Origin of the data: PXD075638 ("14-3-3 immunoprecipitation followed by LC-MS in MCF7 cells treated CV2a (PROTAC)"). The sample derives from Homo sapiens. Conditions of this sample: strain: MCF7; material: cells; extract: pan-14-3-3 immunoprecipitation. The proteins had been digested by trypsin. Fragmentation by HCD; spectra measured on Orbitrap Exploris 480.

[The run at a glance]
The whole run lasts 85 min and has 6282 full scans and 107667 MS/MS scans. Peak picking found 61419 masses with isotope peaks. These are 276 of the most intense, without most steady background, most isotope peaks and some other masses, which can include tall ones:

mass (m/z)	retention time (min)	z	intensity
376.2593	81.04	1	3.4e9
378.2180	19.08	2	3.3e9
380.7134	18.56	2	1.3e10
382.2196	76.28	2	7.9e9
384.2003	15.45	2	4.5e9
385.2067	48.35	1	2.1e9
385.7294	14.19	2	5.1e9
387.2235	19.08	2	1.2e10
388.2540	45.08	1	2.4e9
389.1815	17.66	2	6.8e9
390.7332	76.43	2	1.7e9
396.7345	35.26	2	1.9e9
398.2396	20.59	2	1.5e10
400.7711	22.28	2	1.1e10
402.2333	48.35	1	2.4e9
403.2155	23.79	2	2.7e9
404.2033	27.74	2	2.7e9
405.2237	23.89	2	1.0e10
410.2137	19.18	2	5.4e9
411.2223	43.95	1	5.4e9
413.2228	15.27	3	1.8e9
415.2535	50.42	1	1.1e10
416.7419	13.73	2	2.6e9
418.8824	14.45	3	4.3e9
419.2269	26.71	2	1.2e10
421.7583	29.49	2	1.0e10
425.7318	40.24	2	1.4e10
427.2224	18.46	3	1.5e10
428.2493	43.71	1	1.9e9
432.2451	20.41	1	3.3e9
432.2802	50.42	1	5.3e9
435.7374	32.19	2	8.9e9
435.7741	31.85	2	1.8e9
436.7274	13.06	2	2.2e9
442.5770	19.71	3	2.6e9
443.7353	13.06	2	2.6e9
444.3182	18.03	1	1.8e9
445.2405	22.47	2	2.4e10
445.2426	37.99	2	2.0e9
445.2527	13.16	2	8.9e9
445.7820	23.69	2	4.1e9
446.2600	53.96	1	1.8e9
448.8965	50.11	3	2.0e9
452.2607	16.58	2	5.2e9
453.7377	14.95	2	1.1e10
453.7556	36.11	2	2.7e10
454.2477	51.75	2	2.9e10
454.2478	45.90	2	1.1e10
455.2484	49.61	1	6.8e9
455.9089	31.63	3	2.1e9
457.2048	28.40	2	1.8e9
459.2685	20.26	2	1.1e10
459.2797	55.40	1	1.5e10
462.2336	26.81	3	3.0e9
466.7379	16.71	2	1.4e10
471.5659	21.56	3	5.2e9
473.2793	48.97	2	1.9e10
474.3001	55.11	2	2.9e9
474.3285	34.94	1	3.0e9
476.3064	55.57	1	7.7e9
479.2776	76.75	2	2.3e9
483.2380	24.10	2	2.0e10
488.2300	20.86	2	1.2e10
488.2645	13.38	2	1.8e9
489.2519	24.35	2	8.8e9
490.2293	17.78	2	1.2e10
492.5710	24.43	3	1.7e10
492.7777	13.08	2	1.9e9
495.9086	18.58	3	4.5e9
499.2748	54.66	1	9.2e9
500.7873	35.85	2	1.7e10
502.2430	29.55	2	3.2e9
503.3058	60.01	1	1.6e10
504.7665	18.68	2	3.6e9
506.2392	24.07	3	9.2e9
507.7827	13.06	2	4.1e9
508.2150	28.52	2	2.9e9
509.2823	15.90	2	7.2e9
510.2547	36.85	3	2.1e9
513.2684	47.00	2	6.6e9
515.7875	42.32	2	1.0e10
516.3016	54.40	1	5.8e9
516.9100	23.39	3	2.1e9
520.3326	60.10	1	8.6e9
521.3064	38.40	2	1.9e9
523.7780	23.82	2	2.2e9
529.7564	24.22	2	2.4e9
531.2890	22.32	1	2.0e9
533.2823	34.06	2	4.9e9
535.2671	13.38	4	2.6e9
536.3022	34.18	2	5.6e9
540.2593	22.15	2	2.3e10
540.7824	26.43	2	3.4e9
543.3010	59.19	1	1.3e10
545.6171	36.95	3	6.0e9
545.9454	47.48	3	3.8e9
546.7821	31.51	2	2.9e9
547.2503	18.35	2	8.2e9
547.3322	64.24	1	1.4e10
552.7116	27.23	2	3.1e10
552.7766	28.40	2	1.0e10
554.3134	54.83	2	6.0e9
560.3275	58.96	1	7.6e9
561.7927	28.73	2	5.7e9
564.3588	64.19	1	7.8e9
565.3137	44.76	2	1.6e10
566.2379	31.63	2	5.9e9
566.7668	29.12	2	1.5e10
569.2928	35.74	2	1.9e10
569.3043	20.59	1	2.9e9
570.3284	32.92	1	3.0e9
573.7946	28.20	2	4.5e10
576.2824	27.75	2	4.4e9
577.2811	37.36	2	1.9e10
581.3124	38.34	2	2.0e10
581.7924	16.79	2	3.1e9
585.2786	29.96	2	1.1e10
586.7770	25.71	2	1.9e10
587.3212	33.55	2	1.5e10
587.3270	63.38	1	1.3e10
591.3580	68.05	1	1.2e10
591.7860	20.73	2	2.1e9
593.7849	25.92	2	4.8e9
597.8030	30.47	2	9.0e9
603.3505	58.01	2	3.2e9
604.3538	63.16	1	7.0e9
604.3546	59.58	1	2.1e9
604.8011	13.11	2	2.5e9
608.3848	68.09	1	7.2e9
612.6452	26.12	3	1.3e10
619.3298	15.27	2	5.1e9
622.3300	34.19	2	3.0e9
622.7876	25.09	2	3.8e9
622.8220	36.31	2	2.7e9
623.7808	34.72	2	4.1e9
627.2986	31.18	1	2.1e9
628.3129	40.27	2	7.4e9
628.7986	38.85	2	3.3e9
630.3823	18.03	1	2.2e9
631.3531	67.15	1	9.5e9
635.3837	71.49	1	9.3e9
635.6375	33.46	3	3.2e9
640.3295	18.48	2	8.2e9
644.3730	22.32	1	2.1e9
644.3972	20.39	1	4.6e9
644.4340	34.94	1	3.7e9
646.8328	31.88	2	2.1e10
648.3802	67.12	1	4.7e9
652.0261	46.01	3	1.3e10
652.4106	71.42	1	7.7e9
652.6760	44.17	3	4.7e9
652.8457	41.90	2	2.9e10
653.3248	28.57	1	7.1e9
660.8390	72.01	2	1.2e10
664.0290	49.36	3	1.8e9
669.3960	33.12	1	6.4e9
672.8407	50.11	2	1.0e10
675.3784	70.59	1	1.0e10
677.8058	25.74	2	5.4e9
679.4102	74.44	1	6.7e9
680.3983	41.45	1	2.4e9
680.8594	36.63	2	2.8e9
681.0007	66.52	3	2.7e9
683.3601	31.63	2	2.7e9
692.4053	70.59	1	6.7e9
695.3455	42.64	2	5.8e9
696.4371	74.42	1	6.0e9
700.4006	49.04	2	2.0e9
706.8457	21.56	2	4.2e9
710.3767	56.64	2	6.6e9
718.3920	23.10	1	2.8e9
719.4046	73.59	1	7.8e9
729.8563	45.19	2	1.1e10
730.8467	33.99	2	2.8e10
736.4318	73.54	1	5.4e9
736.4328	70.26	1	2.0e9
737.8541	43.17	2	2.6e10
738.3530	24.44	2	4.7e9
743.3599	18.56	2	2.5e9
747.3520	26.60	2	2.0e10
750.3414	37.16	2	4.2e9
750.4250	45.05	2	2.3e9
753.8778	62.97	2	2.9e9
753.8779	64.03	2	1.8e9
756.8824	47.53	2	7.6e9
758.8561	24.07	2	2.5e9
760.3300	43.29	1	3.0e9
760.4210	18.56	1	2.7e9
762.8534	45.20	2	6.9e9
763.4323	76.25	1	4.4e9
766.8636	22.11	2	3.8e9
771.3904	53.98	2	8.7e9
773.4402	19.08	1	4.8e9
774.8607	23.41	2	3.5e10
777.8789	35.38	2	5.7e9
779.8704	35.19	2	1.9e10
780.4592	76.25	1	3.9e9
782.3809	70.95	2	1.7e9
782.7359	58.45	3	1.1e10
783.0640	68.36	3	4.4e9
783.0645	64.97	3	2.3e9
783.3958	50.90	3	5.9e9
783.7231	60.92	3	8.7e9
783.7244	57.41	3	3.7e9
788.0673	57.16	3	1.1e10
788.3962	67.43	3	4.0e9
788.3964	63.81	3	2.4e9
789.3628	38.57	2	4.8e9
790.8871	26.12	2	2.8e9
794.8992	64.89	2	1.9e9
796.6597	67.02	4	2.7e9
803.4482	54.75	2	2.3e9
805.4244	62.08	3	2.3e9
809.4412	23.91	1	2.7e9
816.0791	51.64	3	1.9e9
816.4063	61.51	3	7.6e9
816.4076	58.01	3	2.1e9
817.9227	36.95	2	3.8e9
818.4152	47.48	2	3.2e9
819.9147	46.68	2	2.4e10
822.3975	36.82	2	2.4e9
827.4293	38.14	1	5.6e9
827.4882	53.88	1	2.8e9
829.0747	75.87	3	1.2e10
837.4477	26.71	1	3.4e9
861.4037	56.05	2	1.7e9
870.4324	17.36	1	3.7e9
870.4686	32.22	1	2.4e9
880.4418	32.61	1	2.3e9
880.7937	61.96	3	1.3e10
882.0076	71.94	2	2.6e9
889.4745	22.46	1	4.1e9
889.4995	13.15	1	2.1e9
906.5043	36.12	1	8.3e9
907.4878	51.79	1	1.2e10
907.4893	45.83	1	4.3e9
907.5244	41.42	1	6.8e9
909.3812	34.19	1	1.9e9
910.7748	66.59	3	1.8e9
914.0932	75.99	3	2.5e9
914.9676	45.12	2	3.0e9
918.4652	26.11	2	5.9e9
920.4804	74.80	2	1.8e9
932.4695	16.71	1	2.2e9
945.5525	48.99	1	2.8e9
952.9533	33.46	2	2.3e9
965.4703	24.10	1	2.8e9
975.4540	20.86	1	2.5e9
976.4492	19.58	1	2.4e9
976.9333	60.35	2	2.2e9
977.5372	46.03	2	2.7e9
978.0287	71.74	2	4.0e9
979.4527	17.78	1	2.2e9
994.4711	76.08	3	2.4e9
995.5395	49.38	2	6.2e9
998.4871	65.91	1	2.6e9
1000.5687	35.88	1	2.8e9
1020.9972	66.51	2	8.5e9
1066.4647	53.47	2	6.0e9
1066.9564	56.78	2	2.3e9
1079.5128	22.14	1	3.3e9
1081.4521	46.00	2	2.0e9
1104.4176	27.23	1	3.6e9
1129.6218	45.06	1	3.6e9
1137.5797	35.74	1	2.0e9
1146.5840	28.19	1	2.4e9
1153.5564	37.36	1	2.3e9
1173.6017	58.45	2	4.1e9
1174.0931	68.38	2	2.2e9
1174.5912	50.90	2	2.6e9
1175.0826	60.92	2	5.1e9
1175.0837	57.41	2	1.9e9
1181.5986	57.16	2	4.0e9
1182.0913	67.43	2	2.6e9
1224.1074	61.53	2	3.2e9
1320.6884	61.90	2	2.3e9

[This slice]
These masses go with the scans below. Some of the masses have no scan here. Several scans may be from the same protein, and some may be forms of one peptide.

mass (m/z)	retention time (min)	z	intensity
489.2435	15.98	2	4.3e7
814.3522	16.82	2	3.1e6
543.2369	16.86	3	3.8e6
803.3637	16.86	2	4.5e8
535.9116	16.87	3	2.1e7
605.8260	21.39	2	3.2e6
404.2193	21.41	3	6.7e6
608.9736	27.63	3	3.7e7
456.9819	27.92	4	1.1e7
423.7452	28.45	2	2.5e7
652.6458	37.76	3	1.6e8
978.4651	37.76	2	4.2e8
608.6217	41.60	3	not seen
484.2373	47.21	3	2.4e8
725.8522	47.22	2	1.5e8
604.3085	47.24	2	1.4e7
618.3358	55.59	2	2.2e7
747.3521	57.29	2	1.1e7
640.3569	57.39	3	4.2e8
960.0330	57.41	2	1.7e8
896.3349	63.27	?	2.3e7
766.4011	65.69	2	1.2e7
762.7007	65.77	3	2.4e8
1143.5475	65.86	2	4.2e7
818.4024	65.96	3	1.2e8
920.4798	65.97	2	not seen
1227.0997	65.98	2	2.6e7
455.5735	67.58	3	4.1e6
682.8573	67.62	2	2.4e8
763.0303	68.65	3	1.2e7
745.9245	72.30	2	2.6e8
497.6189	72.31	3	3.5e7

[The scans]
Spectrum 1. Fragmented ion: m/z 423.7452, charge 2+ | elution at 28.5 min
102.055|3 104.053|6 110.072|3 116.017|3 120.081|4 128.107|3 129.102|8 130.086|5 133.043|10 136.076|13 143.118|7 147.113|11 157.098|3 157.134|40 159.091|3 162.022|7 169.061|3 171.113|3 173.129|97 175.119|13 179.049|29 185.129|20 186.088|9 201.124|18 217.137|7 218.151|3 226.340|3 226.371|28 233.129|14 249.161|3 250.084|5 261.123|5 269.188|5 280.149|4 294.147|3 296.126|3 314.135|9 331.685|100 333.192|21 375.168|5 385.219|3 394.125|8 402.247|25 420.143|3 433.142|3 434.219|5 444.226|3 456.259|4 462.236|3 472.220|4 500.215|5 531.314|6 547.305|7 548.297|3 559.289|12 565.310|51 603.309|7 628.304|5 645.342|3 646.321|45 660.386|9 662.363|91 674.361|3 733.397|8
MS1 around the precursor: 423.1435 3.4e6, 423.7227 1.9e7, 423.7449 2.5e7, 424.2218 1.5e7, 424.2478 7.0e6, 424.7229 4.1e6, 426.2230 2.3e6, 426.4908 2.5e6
Ion assignments:
136.08 Imm-Y
157.13 a2
175.12 y1
185.13 b2
233.13 internal PY-CO
261.12 internal PY
331.69 y5++
375.17 internal PYN
385.22 y3-NH3
402.25 y3
559.29 b5
565.31 y4
645.34 y5-NH3
662.36 y5
733.40 y6
Candidate peptides:
#1 LAPYNIR: 0.99
Source protein: Zinc finger protein 185 (ZNF185, O15231)

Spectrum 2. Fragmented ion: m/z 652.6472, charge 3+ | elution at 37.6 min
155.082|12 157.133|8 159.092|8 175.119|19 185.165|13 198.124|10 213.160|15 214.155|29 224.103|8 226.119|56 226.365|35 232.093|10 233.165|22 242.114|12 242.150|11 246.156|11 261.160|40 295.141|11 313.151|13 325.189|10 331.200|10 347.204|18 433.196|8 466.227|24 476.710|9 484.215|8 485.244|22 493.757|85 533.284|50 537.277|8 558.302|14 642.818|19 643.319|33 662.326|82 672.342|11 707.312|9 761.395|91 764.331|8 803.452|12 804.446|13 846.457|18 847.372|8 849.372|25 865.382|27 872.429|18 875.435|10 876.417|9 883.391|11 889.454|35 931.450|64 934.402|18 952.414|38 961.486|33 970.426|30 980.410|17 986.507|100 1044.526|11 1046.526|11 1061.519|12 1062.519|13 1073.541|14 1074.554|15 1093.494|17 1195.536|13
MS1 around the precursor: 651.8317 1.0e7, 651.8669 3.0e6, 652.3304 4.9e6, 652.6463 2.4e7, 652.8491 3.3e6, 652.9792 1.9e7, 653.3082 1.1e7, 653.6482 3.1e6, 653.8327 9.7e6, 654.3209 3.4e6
Ion assignments:
155.08 b2
159.09 Imm-W
175.12 y1
198.12 internal PQ-CO
224.10 b3-H2O
226.12 internal PQ
242.11 b3
246.16 y2
295.14 b4-H2O
313.15 b4
325.19 internal PQV
347.20 y3
484.22 b7
485.24 y8-NH3++
493.76 y8++
533.28 y4
537.28 y9++
662.33 y5
707.31 b10-H2O
761.40 y6
764.33 b11-H2O
865.38 b12-H2O
872.43 y7-NH3
883.39 b12
889.45 y7
952.41 b13-H2O
970.43 b13
986.51 y8
1073.54 y9
1195.54 b15
Candidate peptides:
#1 GPSAGGGPGSGTSPQVEWTAR: 0.99
Source protein: Myosin-14 (MYH14, Q7Z406)
Likely co-fragmented peptide: SGSLDSELSVSPK, 2+, precursor 653.33. Ions: b3 232.09, y3 331.20, y8 846.46, y9 961.49

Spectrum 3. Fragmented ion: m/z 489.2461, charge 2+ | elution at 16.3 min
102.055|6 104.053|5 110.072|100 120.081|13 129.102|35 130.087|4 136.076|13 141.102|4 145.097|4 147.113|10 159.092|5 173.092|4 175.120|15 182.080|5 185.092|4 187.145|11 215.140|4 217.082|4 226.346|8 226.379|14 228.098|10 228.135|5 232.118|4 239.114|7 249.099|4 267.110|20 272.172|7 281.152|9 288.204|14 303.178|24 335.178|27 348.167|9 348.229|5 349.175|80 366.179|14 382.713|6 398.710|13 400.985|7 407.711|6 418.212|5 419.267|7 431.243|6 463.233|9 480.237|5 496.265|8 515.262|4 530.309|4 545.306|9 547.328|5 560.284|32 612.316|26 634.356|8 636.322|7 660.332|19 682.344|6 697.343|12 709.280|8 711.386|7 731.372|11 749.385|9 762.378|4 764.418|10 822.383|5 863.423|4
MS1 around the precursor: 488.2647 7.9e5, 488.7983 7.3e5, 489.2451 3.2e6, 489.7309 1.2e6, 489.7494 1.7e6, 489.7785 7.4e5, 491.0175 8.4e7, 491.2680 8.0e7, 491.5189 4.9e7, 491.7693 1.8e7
Ion assignments:
102.06 Imm-E
110.07 Imm-H
136.08 Imm-Y
182.08 y1
232.12 b4++
239.11 a2
249.10 b2-H2O
267.11 b2
281.15 y2
348.17 b3-H2O
349.18 b6++
366.18 b3
398.71 b7++
418.21 y3
431.24 internal VPPH
463.23 b4
480.24 precursor-H2O++
515.26 y4
560.28 b5
612.32 y5
697.34 b6
711.39 y6
Candidate peptides:
#1 HEVPPHVY: 0.99
Source protein: Myosin-14 (MYH14, Q7Z406)

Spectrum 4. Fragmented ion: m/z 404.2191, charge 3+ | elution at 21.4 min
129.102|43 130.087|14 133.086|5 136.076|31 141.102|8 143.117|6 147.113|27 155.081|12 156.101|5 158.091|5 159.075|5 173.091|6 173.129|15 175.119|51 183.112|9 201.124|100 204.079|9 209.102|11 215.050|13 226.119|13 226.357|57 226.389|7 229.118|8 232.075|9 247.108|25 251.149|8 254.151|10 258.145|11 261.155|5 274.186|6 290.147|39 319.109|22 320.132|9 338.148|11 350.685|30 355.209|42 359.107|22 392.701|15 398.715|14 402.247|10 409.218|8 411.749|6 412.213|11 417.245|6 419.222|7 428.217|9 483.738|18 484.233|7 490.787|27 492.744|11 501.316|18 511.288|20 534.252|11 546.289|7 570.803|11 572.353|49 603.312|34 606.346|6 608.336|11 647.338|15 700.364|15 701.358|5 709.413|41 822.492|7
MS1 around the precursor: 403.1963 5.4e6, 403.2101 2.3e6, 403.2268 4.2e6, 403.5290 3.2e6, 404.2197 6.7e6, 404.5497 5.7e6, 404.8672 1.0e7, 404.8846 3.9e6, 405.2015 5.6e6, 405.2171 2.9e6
Ion assignments:
158.09 y1-NH3
175.12 y1
258.15 b2
350.69 y6++
417.25 y3
511.29 b5
546.29 y4
603.31 y5
608.34 b6
700.36 y6
Candidate peptides:
#1 KEPGVPGELER: 0.99
Source protein: Myosin-14 (MYH14, Q7Z406)
Likely co-fragmented peptide: AC[+57.0215]SAIHAVNLR, 3+, precursor 404.55. Ions: b2 232.08, b3 319.11, y3 402.25, y4 501.32, y5 572.35, y6 709.41, y7 822.49

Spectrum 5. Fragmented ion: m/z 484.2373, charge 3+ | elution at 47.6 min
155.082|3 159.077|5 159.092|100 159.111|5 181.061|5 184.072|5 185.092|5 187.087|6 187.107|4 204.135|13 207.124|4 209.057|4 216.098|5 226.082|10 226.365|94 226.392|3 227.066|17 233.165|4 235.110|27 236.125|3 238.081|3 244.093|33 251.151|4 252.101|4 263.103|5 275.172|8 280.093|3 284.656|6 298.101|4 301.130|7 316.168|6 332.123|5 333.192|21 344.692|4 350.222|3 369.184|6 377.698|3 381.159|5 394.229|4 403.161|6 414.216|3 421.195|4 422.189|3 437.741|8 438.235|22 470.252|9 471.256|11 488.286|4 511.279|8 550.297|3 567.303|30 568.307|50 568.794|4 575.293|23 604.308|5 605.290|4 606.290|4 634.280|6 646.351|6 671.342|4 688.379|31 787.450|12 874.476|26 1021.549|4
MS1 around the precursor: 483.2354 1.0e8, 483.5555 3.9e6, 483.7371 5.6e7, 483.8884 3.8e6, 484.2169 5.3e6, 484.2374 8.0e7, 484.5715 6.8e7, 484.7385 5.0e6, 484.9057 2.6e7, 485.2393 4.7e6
Ion assignments:
187.11 y2-NH3
204.14 y2
216.10 a2
226.08 b2-H2O
227.07 b2-NH3
244.09 b2
275.17 y3
298.10 b3-NH3
344.69 y6++
350.22 internal VLH
394.23 y7++
414.22 internal LHY
437.74 y8++
438.24 y4
511.28 y9++
568.79 y10++
575.29 y5
604.31 y11++
671.34 y6-NH3
688.38 y6
787.45 y7
874.48 y8
1021.55 y9
Candidate peptides:
#1 DQADFSVLHYAGK: 0.99
Source protein: Myosin-14 (MYH14, Q7Z406)

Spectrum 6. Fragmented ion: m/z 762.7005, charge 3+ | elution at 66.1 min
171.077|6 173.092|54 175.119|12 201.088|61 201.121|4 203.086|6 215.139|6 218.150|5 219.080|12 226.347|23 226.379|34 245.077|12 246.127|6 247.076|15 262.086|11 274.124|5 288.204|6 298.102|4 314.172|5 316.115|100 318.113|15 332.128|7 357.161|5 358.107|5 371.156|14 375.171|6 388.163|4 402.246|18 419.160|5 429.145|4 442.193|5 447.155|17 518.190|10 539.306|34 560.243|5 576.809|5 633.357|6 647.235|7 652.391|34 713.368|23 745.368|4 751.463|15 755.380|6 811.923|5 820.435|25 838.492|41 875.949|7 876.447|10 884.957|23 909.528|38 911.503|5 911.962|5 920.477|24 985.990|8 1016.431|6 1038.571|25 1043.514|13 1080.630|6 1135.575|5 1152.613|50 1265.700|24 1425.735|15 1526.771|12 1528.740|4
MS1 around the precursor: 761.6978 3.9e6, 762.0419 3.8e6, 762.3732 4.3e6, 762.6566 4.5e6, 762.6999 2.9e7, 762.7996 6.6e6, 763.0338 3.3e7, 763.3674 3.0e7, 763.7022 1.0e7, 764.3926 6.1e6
Ion assignments:
173.09 a2
175.12 y1
201.09 b2
203.09 internal MA
215.14 internal LT
219.08 internal DM-CO
245.08 internal ED
246.13 internal C[+57.0215]L-CO
247.08 internal DM
262.09 internal TC[+57.0215]
274.12 internal C[+57.0215]L
288.20 y2
298.10 b3-H2O
314.17 internal AEL
316.12 b3
318.11 internal DMA
332.13 internal MAE
357.16 internal LTC[+57.0215]-H2O
375.17 internal LTC[+57.0215]
388.16 internal C[+57.0215]LN
402.25 y3
419.16 a4
429.15 b4-H2O
447.16 b4
518.19 b5
539.31 y4
576.81 y10++
633.36 y11++
647.24 b6
652.39 y5
713.37 y12++
751.46 y6
755.38 y13-NH3++
811.92 y14-NH3++
820.44 y14++
838.49 y7
875.95 y15-H2O++
876.45 y15-NH3++
884.96 y15++
909.53 y8
911.96 y16-NH3++
920.48 y16++
985.99 y17++
1038.57 y9
1043.51 y18++
1152.61 y10
1265.70 y11
1425.74 y12
1526.77 y13
Candidate peptides:
#1 AEDMAELTC[+57.0215]LNEASVLHNLR: 0.99
Source protein: Myosin-14 (MYH14, Q7Z406)

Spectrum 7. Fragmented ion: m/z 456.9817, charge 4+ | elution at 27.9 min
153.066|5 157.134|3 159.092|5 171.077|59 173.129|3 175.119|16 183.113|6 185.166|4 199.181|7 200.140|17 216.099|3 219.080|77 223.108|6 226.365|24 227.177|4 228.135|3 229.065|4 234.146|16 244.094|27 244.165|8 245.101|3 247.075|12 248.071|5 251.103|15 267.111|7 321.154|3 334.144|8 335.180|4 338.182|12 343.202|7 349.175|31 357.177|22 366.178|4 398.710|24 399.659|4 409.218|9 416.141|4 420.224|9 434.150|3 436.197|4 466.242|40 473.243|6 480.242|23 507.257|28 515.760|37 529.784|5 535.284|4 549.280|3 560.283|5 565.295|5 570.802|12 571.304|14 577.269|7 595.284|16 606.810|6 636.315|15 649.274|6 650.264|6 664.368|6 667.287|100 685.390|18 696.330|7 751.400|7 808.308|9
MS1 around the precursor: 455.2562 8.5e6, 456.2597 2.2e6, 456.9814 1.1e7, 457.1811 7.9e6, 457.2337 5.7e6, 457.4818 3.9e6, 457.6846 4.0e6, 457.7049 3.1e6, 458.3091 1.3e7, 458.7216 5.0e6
Against scan 3, this peptide measures about 847.42 Da heavier. Shared peaks include scan 3's b2, b3, b5, b6++ and b7++.
Ion assignments:
175.12 y1
267.11 b2
321.15 y2-NH3
338.18 y2
349.18 b6++
366.18 b3
398.71 b7++
409.22 y3
466.24 y4
480.24 b8++
515.76 b9++
560.28 b5
565.30 b10++
577.27 y5-H2O
595.28 y5
606.81 b11-H2O++
696.33 y6
Candidate peptides:
#1 HEVPPHVYAVTEGAYR: 0.99
Source protein: Myosin-14 (MYH14, Q7Z406)

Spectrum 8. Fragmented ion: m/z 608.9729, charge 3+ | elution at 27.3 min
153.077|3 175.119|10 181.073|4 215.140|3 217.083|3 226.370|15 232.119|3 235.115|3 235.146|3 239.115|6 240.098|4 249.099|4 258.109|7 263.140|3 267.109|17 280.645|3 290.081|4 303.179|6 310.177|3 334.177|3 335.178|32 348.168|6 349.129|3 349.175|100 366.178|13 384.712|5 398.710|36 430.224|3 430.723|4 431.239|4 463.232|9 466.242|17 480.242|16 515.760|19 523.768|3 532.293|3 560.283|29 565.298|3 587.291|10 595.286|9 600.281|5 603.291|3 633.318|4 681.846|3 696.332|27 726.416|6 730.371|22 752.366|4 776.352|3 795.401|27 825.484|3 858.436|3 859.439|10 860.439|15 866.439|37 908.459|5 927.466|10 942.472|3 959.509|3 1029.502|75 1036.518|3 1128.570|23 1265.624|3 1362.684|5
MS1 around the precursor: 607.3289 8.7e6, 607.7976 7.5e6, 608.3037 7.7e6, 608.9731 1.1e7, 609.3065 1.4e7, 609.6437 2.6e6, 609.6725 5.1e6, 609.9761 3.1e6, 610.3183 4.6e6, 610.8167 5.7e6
Same neutral mass as scan 7, at another charge. Recurring here: scan 7's b7++, b8++, b9++, b10++, y1, y4, y5 and y6.
Ion assignments:
175.12 y1
232.12 b4++
235.15 internal VY-CO
239.12 a2
240.10 internal EGA-H2O
249.10 b2-H2O
258.11 internal EGA
263.14 internal VY
267.11 b2
280.65 b5++
334.18 internal VYA
348.17 b3-H2O
349.18 b6++
366.18 b3
398.71 b7++
431.24 internal VPPH
463.23 b4
466.24 y4
480.24 b8++
515.76 b9++
532.29 a5
560.28 b5
565.30 b10++
595.29 y5
633.32 y11++
681.85 y12++
696.33 y6
730.37 y13++
795.40 y7
866.44 y8
1029.50 y9
1128.57 y10
1265.62 y11
1362.68 y12
Candidate peptides:
#1 HEVPPHVYAVTEGAYR: 0.99
Source protein: Myosin-14 (MYH14, Q7Z406)

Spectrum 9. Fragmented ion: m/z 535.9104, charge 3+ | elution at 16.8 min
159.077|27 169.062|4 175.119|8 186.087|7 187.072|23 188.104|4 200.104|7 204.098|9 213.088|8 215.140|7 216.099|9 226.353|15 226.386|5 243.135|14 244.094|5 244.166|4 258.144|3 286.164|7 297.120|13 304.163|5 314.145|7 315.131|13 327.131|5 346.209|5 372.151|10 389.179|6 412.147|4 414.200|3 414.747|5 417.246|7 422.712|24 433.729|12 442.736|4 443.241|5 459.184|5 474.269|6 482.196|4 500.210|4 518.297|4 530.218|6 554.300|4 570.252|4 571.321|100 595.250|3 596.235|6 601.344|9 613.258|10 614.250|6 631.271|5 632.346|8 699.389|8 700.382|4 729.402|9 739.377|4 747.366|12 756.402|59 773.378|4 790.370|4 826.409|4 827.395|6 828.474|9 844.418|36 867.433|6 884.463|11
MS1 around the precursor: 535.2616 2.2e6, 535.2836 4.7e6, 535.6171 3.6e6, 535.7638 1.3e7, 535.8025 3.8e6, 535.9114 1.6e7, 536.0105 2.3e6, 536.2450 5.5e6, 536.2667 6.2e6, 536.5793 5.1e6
Ion assignments:
188.10 a2
216.10 b2
258.14 y2-NH3
327.13 internal PDN
346.21 y3
414.20 y8-NH3++
417.25 y4
422.71 y8++
459.18 b4
518.30 y5
530.22 b5
570.25 internal PDNTAA
613.26 b6-H2O
614.25 b6-NH3
631.27 b6
632.35 y6
747.37 y7
826.41 y8-H2O
827.40 y8-NH3
844.42 y8
Candidate peptides:
#1 NTDQATMPDNTAAQK: 0.99
Source protein: Myosin-14 (MYH14, Q7Z406)
Likely co-fragmented peptide: DAQGQPGLER, 2+, precursor 535.77. Ions: y1 175.12, b2 187.07, y2 304.16, b3 315.13, b4 372.15, y4 474.27, b5 500.21, y5 571.32, y7 756.40, y8 884.46

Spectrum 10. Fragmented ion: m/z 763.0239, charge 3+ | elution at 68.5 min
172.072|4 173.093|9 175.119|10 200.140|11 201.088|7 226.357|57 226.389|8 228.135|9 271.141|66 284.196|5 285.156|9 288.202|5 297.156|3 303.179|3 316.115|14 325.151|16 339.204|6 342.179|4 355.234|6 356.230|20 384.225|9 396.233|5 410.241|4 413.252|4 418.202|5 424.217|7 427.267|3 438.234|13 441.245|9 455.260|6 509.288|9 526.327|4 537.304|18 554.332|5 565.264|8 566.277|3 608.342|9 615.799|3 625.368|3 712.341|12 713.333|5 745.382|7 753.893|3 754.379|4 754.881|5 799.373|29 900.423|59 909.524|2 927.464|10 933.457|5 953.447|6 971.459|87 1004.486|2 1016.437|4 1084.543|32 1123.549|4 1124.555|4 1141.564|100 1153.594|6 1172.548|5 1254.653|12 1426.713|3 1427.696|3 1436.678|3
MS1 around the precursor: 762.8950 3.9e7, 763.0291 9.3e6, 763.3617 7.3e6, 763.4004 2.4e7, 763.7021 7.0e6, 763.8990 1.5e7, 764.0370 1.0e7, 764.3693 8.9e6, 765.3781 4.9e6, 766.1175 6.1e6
Ion assignments:
173.09 a2
175.12 y1
201.09 b2
288.20 y2
316.12 b3
455.26 y8++
909.52 y8
1153.59 y10
1426.71 y12
Candidate peptides:
#1 AEDMAELTC[+57.0215]LN[+0.9840]EASVLHNLR: 0.40
#2 another sequence or form: 0.60
Source protein: Myosin-14 (MYH14, Q7Z406), if the peptide is right

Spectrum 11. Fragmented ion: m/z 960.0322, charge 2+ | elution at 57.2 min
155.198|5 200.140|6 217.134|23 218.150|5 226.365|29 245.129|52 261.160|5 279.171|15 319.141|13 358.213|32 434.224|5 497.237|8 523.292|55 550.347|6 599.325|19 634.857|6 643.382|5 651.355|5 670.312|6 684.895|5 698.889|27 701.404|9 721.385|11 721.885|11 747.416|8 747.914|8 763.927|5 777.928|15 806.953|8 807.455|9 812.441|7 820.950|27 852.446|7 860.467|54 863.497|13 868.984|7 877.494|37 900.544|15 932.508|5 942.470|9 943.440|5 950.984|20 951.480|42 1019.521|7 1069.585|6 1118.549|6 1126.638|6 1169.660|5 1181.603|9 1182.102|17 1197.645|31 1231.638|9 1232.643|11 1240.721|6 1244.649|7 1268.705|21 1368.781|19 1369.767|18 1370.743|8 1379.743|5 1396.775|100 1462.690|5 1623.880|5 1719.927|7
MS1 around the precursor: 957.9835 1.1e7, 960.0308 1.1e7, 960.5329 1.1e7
Ion assignments:
200.14 b2
217.13 internal PF-CO
245.13 internal PF
261.16 y2-H2O
279.17 y2
358.21 internal PFL
497.24 internal PEAAQ
523.29 y4
550.35 b5
634.86 b13++
651.36 y5
698.89 b14++
747.42 b15++
747.91 b15++ M+1
812.44 b16-NH3++
820.95 b16++
860.47 y16++
868.98 b17-NH3++
877.49 b17++
900.54 b9
1019.52 y9
1126.64 b11
1240.72 a13
1268.71 b13
1368.78 a14
1379.74 b14-NH3
1396.78 b14
1623.88 b16-NH3
1719.93 y16
Candidate peptides:
#1 KAPPRPGPVPEAAQPFLF: 0.99
Source protein: Myosin-14 (MYH14, Q7Z406)

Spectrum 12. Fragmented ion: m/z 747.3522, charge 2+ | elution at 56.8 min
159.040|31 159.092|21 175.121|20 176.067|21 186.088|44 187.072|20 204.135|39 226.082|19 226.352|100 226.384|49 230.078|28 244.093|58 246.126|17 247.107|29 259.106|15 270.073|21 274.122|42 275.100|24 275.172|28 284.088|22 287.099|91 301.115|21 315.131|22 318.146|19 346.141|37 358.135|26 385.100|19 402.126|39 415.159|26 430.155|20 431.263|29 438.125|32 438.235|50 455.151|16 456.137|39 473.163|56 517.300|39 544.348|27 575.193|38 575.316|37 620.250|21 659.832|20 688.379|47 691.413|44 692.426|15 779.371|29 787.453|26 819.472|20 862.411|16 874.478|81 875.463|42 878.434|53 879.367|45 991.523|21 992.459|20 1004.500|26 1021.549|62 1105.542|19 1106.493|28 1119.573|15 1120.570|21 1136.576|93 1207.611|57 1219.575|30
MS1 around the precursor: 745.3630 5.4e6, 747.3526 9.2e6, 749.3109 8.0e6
Against scan 5, the neutral mass is about 43.00 Da heavier. The peaks in common include scan 5's y2, y3, y4, y6, y7, y8 and y9. Moved by the same mass: that scan's b2 to 287.10.
Ion assignments:
159.04 b1
204.14 y2
259.11 a2
270.07 b2-NH3
275.17 y3
287.10 b2
315.13 internal QAD
358.14 b3
438.24 y4
455.15 b4-H2O
456.14 b4-NH3
473.16 b4
659.83 y12-NH3++
688.38 y6
787.45 y7
874.48 y8
1021.55 y9
1136.58 y10
1207.61 y11
Candidate peptides:
#1 [+43.0058]-DQADFSVLHYAGK: 0.75
#2 another sequence or form: 0.25
Source protein: Myosin-14 (MYH14, Q7Z406), if the peptide is right

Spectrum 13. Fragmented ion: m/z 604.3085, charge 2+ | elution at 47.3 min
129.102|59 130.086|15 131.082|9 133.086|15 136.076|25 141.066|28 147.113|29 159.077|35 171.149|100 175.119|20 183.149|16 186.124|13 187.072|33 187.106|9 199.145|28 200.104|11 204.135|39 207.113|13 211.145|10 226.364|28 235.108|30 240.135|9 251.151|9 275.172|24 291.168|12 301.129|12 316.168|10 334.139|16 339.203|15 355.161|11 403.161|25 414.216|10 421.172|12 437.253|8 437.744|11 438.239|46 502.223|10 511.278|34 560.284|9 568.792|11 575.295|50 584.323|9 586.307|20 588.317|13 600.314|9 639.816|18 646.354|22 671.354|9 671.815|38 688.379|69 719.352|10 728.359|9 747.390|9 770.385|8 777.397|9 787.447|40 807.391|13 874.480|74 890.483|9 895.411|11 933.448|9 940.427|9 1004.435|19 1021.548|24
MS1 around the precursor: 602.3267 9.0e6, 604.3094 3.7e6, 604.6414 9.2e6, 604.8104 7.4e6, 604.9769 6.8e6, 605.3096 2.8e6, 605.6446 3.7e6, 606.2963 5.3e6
Relative to scan 5, the neutral mass is about 243.09 Da lighter. Shared peaks include scan 5's y5, y6, y7, y8, y8++, y9, y9++ and y10++.
Ion assignments:
129.10 y1-H2O
130.09 y1-NH3
136.08 Imm-Y
147.11 y1
159.08 a2
186.12 y2-H2O
187.07 b2
187.11 y2-NH3
204.14 y2
207.11 internal FS-CO
235.11 internal FS
251.15 internal LH
275.17 y3
301.13 internal HY
334.14 b3
403.16 b4-H2O
414.22 internal LHY
421.17 b4
437.25 internal SVLH
437.74 y8++
438.24 y4
511.28 y9++
560.28 y10-NH3++
568.79 y10++
575.30 y5
671.35 y6-NH3
688.38 y6
770.39 b7
787.45 y7
874.48 y8
933.45 b8
1021.55 y9
Candidate peptides:
#1 ADFSVLHYAGK: 0.99
Source protein: Myosin-14 (MYH14, Q7Z406)

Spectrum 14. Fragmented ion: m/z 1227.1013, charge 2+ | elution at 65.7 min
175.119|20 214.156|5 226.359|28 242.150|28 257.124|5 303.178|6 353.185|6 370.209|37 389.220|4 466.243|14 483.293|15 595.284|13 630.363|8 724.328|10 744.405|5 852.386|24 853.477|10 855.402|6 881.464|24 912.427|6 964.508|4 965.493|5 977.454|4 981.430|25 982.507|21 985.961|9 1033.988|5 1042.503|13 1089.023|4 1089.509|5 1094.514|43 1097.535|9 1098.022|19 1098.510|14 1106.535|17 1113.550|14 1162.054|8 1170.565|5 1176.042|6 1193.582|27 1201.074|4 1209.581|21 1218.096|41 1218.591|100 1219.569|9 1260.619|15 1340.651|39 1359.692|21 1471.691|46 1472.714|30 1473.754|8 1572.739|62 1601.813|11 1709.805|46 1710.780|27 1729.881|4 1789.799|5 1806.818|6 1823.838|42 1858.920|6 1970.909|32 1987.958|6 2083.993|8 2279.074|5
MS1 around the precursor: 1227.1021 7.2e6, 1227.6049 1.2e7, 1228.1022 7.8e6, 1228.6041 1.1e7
Ion assignments:
175.12 y1
214.16 a2
242.15 b2
257.12 internal QQ
303.18 y2
353.19 b3-NH3
370.21 b3
389.22 internal QLF
466.24 y3
483.29 b4
595.28 y4
630.36 b5
724.33 y5
744.41 b6
852.39 y6
855.40 y13++
881.46 b7
912.43 y14++
964.51 b8-H2O
965.49 b8-NH3
977.45 y15-NH3++
981.43 y7
982.51 b8
985.96 y15++
1033.99 y16-NH3++
1042.50 y16++
1094.51 y8
1097.54 y17-H2O++
1098.02 y17-NH3++
1106.54 y17++
1113.55 b9
1162.05 y18-NH3++
1170.57 y18++
1193.58 y9
1218.10 precursor-H2O++
1218.59 precursor-NH3++
1260.62 b10
1340.65 y10
1359.69 b11
1471.69 y11
1572.74 y12
1601.81 b13
1709.81 y13
1729.88 b14
1806.82 y14-NH3
1823.84 y14
1858.92 b15
1970.91 y15
1987.96 b16
2083.99 y16
2279.07 b18
Candidate peptides:
#1 LQQLFNHTMFVLEQEEYQR: 0.99
Source protein: Myosin-14 (MYH14, Q7Z406)

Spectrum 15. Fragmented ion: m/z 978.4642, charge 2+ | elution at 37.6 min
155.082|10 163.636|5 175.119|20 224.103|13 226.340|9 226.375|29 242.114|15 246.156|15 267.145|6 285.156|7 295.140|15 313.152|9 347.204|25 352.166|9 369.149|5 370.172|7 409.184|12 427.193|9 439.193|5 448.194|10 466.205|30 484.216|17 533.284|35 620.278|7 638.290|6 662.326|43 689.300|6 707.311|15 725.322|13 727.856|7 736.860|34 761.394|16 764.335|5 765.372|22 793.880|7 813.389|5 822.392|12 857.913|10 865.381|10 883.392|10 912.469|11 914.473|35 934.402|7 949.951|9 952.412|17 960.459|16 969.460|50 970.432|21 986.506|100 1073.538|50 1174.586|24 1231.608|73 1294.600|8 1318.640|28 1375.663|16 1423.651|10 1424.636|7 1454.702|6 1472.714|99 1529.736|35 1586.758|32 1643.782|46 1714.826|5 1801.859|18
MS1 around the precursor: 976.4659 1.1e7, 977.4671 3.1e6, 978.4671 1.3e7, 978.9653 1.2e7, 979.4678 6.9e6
Same neutral mass as scan 2, in a different charge state and at about the same time. Recurring here: that scan's y1, y2, y3, y4, y5, y6, y8 and y9.
Ion assignments:
155.08 b2
175.12 y1
224.10 b3-H2O
242.11 b3
246.16 y2
285.16 a4
295.14 b4-H2O
313.15 b4
347.20 y3
352.17 b5-H2O
370.17 b5
409.18 b6-H2O
427.19 b6
466.21 b7-H2O
484.22 b7
533.28 y4
620.28 b9-H2O
638.29 b9
662.33 y5
707.31 b10-H2O
725.32 b10
727.86 y14-H2O++
736.86 y14++
761.39 y6
764.34 b11-H2O
765.37 y15++
793.88 y16++
813.39 y17-H2O++
822.39 y17++
857.91 y18++
865.38 b12-H2O
883.39 b12
949.95 y20++
952.41 b13-H2O
969.46 precursor-H2O++
970.43 b13
986.51 y8
1073.54 y9
1174.59 y10
1231.61 y11
1294.60 b16
1318.64 y12
1375.66 y13
1423.65 b17
1454.70 y14-H2O
1472.71 y14
1529.74 y15
1586.76 y16
1643.78 y17
1714.83 y18
1801.86 y19
Candidate peptides:
#1 GPSAGGGPGSGTSPQVEWTAR: 0.99
Source protein: Myosin-14 (MYH14, Q7Z406)

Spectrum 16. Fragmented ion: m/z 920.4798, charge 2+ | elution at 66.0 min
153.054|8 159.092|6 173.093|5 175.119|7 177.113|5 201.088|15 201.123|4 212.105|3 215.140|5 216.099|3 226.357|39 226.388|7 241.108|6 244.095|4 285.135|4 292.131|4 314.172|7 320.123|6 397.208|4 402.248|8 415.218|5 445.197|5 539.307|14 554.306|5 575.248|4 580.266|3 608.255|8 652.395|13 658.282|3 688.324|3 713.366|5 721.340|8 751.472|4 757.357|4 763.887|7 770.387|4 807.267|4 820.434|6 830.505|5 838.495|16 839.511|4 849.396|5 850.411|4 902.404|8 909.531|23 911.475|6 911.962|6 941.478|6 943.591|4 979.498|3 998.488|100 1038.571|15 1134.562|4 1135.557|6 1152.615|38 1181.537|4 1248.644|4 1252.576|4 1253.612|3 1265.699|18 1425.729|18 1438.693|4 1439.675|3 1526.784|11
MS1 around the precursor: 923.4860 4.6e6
Relative to scan 6, the neutral mass is about 446.13 Da lighter. The peaks in common include that scan's y8, y9, y10, y11, y12, y12++, y13 and y14++.
Ion assignments:
173.09 a2
175.12 y1
201.09 b2
215.14 internal LT
216.10 internal NE-CO
244.10 internal NE
314.17 b3
397.21 b4-H2O
402.25 y3
415.22 b4
539.31 y4
575.25 b5
652.40 y5
688.32 b6
713.37 y12++
751.47 y6
763.89 y13++
820.43 y14++
838.50 y7
909.53 y8
911.48 precursor-H2O++
911.96 precursor-NH3++
1038.57 y9
1152.62 y10
1265.70 y11
1425.73 y12
1438.69 b13
1526.78 y13
Candidate peptides:
#1 AELTC[+57.0215]LNEASVLHNLR: 0.90
Source protein: Myosin-14 (MYH14, Q7Z406) (or a close relative)

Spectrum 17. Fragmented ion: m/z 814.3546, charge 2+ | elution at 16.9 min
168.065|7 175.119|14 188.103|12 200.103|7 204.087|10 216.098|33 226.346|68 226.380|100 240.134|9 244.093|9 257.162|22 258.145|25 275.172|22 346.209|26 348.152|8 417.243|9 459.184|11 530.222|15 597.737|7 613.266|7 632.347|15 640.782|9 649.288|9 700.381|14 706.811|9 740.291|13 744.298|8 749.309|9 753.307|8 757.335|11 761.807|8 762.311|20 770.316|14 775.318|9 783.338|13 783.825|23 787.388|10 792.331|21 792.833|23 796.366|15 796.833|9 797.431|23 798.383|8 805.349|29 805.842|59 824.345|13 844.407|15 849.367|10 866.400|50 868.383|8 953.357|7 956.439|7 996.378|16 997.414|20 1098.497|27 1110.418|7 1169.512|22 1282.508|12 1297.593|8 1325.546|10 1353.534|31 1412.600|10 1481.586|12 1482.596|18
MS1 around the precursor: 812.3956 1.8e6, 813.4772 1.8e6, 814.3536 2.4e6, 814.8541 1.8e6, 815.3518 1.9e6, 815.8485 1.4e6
Compared with scan 9, the neutral mass is about 21.99 Da heavier. Shared peaks include scan 9's b2, b4, b5, y3, y4 and y6. Moved by the same mass: that scan's y8 to 866.40.
Ion assignments:
188.10 a2
200.10 internal QA
216.10 b2
244.09 internal DQ
257.16 y2-H2O
258.15 y2-NH3
275.17 y2
346.21 y3
417.24 y4
459.18 b4
530.22 b5
613.27 b6-H2O
632.35 y6
640.78 y12-NH3++
649.29 y12++
706.81 y13++
744.30 b7-H2O
757.34 y14++
762.31 b7
805.35 precursor-H2O++
805.84 precursor-NH3++
849.37 y8-NH3
866.40 y8
996.38 b9
1098.50 y10
1110.42 b10
1169.51 y11
1282.51 b12
1297.59 y12
1325.55 a13
1353.53 b13
1412.60 y13
1481.59 b14
1482.60 b14 M+1
Candidate peptides:
#1 NTDQATMPDNTAAQK with a sodium ion in place of a proton (+21.982 Da) (unlocalised): 0.90
Source protein: Myosin-14 (MYH14, Q7Z406)

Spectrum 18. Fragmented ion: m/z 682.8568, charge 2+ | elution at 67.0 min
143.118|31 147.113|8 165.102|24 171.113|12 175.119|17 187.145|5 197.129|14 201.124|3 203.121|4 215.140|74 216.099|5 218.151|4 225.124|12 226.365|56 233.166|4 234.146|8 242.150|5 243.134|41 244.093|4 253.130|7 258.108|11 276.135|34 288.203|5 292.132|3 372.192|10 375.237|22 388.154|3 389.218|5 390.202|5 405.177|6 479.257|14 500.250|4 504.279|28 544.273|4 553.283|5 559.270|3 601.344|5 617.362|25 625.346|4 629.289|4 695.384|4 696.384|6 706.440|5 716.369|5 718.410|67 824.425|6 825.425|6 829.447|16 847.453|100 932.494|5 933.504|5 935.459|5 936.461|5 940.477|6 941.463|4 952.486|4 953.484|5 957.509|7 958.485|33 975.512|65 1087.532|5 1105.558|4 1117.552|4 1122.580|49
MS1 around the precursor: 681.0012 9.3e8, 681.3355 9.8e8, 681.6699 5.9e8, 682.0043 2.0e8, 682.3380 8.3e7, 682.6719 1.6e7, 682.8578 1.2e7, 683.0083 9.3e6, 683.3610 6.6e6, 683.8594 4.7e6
Ion assignments:
175.12 y1
201.12 internal SL
215.14 a2
225.12 b2-H2O
243.13 b2
258.11 internal QE
276.14 internal FQ
288.20 y2
372.19 b3-H2O
375.24 y3
389.22 internal LFQ
390.20 b3
405.18 internal FQE
479.26 y8-H2O++
500.25 b4-H2O
504.28 y4
553.28 y9-NH3++
617.36 y5
629.29 b5-H2O
718.41 y6
829.45 y7-H2O
847.45 y7
957.51 y8-H2O
958.49 y8-NH3
975.51 y8
1105.56 y9-NH3
1122.58 y9
Candidate peptides:
#1 ELFQETLESLR: 0.99
Source protein: Myosin-14 (MYH14, Q7Z406)

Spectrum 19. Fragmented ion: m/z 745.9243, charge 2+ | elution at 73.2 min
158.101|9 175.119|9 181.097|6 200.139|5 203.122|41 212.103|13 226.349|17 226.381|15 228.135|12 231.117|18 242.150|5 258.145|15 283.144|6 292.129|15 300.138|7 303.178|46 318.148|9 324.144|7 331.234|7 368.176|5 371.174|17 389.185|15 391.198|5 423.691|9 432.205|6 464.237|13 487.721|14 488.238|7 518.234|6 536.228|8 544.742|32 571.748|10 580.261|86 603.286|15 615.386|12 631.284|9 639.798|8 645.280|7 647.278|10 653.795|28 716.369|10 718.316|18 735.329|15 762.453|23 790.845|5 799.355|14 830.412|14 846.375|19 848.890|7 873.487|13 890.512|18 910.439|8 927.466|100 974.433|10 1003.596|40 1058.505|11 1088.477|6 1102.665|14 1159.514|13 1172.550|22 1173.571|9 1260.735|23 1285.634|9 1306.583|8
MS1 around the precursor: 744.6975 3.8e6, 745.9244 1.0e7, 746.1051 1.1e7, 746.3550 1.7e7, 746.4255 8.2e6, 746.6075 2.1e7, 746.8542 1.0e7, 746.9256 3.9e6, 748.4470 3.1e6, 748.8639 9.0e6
Ion assignments:
203.12 a2
231.12 b2
258.15 internal VSA
300.14 b3-H2O
318.15 b3
331.23 y3
371.17 b4-H2O
389.19 b4
615.39 y6
762.45 y7
873.49 y8-NH3
890.51 y8
1003.60 y9
1102.67 y10
1260.74 y12
Candidate peptides:
#1 MVSAVLQFGNIALK: 0.99
Source protein: Myosin-14 (MYH14, Q7Z406)

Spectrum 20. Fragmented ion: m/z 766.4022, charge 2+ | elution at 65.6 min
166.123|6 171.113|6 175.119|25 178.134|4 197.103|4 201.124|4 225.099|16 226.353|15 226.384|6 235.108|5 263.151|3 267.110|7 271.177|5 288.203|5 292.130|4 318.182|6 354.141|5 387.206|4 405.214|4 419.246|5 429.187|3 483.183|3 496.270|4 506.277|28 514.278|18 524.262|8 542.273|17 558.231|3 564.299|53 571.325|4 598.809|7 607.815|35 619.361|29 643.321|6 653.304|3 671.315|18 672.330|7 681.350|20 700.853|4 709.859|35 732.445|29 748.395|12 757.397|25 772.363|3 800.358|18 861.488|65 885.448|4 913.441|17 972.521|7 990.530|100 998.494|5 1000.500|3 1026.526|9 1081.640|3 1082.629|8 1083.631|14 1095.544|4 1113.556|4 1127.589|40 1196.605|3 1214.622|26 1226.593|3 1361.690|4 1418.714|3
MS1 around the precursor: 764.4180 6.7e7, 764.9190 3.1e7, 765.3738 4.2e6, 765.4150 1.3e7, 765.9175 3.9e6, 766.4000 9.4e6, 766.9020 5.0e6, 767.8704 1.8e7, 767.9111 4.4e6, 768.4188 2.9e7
Ion assignments:
171.11 b2
175.12 y1
197.10 internal SH-CO
201.12 internal IS
225.10 internal SH
235.11 internal FS
267.11 internal HE
271.18 y2-NH3
288.20 y2
292.13 internal GFS
318.18 b3
354.14 internal SHE
387.21 b4-H2O
405.21 b4
419.25 y3
429.19 internal GFSH
483.18 internal SHEE
506.28 y4
514.28 a5
524.26 b5-H2O
542.27 b5
564.30 y9++
598.81 y10-H2O++
607.82 y10++
619.36 y5
643.32 a6
653.30 b6-H2O
671.32 b6
681.35 y11++
700.85 y12-H2O++
709.86 y12++
732.45 y6
757.40 precursor-H2O++
772.36 a7
800.36 b7
861.49 y7
885.45 a8
913.44 b8
972.52 y8-H2O
990.53 y8
1026.53 b9
1095.54 b10-H2O
1113.56 b10
1127.59 y9
1196.61 y10-H2O
1214.62 y10
1226.59 b11-H2O
1361.69 y11
1418.71 y12
Candidate peptides:
#1 LGFSHEEIISMLR: 0.99
Source protein: Myosin-14 (MYH14, Q7Z406)

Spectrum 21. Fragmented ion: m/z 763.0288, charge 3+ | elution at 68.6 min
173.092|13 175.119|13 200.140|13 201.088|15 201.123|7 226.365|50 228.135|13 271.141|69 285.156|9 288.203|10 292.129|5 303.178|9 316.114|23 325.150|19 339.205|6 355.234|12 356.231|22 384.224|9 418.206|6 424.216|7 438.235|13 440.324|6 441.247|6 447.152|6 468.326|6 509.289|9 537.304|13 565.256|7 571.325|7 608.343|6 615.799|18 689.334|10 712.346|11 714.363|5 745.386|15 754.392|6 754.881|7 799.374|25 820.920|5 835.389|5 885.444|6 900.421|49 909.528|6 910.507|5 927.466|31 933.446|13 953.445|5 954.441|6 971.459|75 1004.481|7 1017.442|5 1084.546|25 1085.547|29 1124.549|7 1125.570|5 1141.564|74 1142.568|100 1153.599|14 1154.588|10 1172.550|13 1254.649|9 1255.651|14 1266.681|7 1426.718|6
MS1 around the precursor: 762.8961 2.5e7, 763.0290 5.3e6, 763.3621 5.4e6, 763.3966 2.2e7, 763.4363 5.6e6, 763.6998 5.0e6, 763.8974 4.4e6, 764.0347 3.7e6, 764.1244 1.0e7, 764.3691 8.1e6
Ion assignments:
173.09 a2
175.12 y1
201.09 b2
288.20 y2
316.11 b3
447.15 b4
820.92 y14++
885.44 y15++
909.53 y8
1153.60 y10
1266.68 y11
1426.72 y12
Candidate peptides:
#1 AEDMAELTC[+57.0215]LN[+0.9840]EASVLHNLR: 0.45
#2 AEDMAELTC[+57.0215]LNEASVLHN[+0.9840]LR: 0.40
#3 another sequence or form: 0.15
These differ only in where the modification sits.
Source protein: Myosin-14 (MYH14, Q7Z406)

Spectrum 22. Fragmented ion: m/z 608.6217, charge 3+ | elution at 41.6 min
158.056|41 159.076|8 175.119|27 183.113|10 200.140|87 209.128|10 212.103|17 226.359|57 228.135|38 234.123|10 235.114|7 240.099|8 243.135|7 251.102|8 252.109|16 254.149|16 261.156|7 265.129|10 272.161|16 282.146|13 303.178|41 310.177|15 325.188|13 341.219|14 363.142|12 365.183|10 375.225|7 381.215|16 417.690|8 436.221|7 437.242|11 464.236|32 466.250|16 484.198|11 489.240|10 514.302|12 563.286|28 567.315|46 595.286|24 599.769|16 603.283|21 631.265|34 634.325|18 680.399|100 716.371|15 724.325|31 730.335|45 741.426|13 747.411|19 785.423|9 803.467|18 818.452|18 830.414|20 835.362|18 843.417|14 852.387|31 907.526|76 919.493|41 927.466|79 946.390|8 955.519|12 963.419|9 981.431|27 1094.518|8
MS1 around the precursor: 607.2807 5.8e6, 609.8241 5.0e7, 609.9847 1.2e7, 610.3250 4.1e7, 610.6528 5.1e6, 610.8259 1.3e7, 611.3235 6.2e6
Relative to scan 14, this peptide measures about 629.34 Da lighter. Shared peaks include that scan's y1, y2, y3, y4, y5, y6, y7 and y8. Shifted by that mass: scan 14's b9 to 484.20 (b4 here), b10 to 631.27 (b5 here), b11 to 730.34 (b6 here).
Ion assignments:
175.12 y1
252.11 b2
303.18 y2
417.69 y6-H2O++
466.25 y3
484.20 b4
595.29 y4
631.27 b5
724.33 y5
730.34 b6
835.36 y6-NH3
843.42 b7
852.39 y6
963.42 y7-H2O
981.43 y7
1094.52 y8
Candidate peptides:
#1 NHTMFVLEQEEYQR: 0.99
Source protein: Myosin-14 (MYH14, Q7Z406)

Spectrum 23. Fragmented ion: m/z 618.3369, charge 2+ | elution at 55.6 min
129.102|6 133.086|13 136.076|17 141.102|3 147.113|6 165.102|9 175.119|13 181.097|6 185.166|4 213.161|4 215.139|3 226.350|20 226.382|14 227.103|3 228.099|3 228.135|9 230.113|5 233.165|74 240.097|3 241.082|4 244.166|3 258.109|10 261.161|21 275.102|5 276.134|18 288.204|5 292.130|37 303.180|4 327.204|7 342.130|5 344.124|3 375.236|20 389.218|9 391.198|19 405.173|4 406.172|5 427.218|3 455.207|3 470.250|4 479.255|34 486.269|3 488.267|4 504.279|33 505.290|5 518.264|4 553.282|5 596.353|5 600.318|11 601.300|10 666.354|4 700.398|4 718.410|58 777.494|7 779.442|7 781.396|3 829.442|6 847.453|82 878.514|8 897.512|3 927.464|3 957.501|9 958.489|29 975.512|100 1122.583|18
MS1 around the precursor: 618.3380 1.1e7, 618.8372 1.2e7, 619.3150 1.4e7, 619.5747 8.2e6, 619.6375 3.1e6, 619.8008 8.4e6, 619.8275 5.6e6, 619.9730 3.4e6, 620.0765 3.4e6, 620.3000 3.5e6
Relative to scan 18, the neutral mass is about 129.04 Da lighter. Shared peaks include scan 18's y1, y2, y3, y4, y6, y7, y8 and y9. Shifted by that mass: that scan's b3 to 261.16 (b2 here).
Ion assignments:
175.12 y1
215.14 internal TL
230.11 internal QE-CO
233.17 a2
240.10 internal QE-H2O
258.11 internal QE
261.16 b2
276.13 internal FQ
288.20 y2
375.24 y3
389.22 b3
479.26 y8-H2O++
486.27 y4-H2O
504.28 y4
518.26 b4
553.28 y9-NH3++
601.30 b5-H2O
700.40 y6-H2O
718.41 y6
829.44 y7-H2O
847.45 y7
957.50 y8-H2O
958.49 y8-NH3
975.51 y8
1122.58 y9
Candidate peptides:
#1 LFQETLESLR: 0.99
Source protein: Myosin-14 (MYH14, Q7Z406)

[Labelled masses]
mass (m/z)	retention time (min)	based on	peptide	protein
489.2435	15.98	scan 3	HEVPPHVY	MYH14
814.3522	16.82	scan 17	NTDQATMPDNTAAQK with a sodium ion in place of a proton (+21.982 Da); the site is not settled	MYH14
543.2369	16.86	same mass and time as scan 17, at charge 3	NTDQATMPDNTAAQK + a sodium ion in place of a proton (+21.982 Da) (site open)	MYH14
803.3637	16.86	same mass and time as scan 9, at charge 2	NTDQATMPDNTAAQK	MYH14
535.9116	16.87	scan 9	NTDQATMPDNTAAQK	MYH14
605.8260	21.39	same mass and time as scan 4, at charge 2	KEPGVPGELER	MYH14
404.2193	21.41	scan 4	KEPGVPGELER	MYH14
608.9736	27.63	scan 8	HEVPPHVYAVTEGAYR	MYH14
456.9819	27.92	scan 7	HEVPPHVYAVTEGAYR	MYH14
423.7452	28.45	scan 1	LAPYNIR	ZNF185
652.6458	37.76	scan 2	GPSAGGGPGSGTSPQVEWTAR	MYH14
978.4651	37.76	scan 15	GPSAGGGPGSGTSPQVEWTAR	MYH14
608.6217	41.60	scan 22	NHTMFVLEQEEYQR	MYH14
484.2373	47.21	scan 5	DQADFSVLHYAGK	MYH14
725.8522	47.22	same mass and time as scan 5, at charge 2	DQADFSVLHYAGK	MYH14
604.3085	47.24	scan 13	ADFSVLHYAGK	MYH14
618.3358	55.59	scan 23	LFQETLESLR	MYH14
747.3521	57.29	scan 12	[+43.0058]-DQADFSVLHYAGK (uncertain)	MYH14, if the peptide is right
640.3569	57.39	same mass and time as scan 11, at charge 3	KAPPRPGPVPEAAQPFLF	MYH14
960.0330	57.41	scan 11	KAPPRPGPVPEAAQPFLF	MYH14
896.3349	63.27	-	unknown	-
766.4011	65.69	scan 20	LGFSHEEIISMLR	MYH14
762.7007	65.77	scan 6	AEDMAELTC[+57.0215]LNEASVLHNLR	MYH14
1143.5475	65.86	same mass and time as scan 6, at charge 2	AEDMAELTC[+57.0215]LNEASVLHNLR	MYH14
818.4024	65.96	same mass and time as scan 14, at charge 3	LQQLFNHTMFVLEQEEYQR	MYH14
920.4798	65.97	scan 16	AELTC[+57.0215]LNEASVLHNLR	MYH14 (or a close relative)
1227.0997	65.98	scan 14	LQQLFNHTMFVLEQEEYQR	MYH14
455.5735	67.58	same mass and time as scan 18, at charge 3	ELFQETLESLR	MYH14
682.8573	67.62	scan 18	ELFQETLESLR	MYH14
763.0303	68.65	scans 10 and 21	AEDMAELTC[+57.0215]LN[+0.9840]EASVLHNLR (site uncertain)	MYH14
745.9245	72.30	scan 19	MVSAVLQFGNIALK	MYH14
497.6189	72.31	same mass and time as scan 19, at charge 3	MVSAVLQFGNIALK	MYH14

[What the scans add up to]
- Scans 2, 3, 4, 5, 6, 7, 8, 9, 11, 13, 14, 15, 16, 17, 18, 19, 20, 21, 22 and 23: 16 peptides of Myosin-14 (MYH14, Q7Z406). These scans cover residues 12-29, 33-53, 107-126, 168-183, 226-236, 343-353, 355-381, 385-399, 502-520 and 590-602 of its 1995 residues. 1 of the peptides could also come from a close relative. Scans 10 and 12 may belong here too.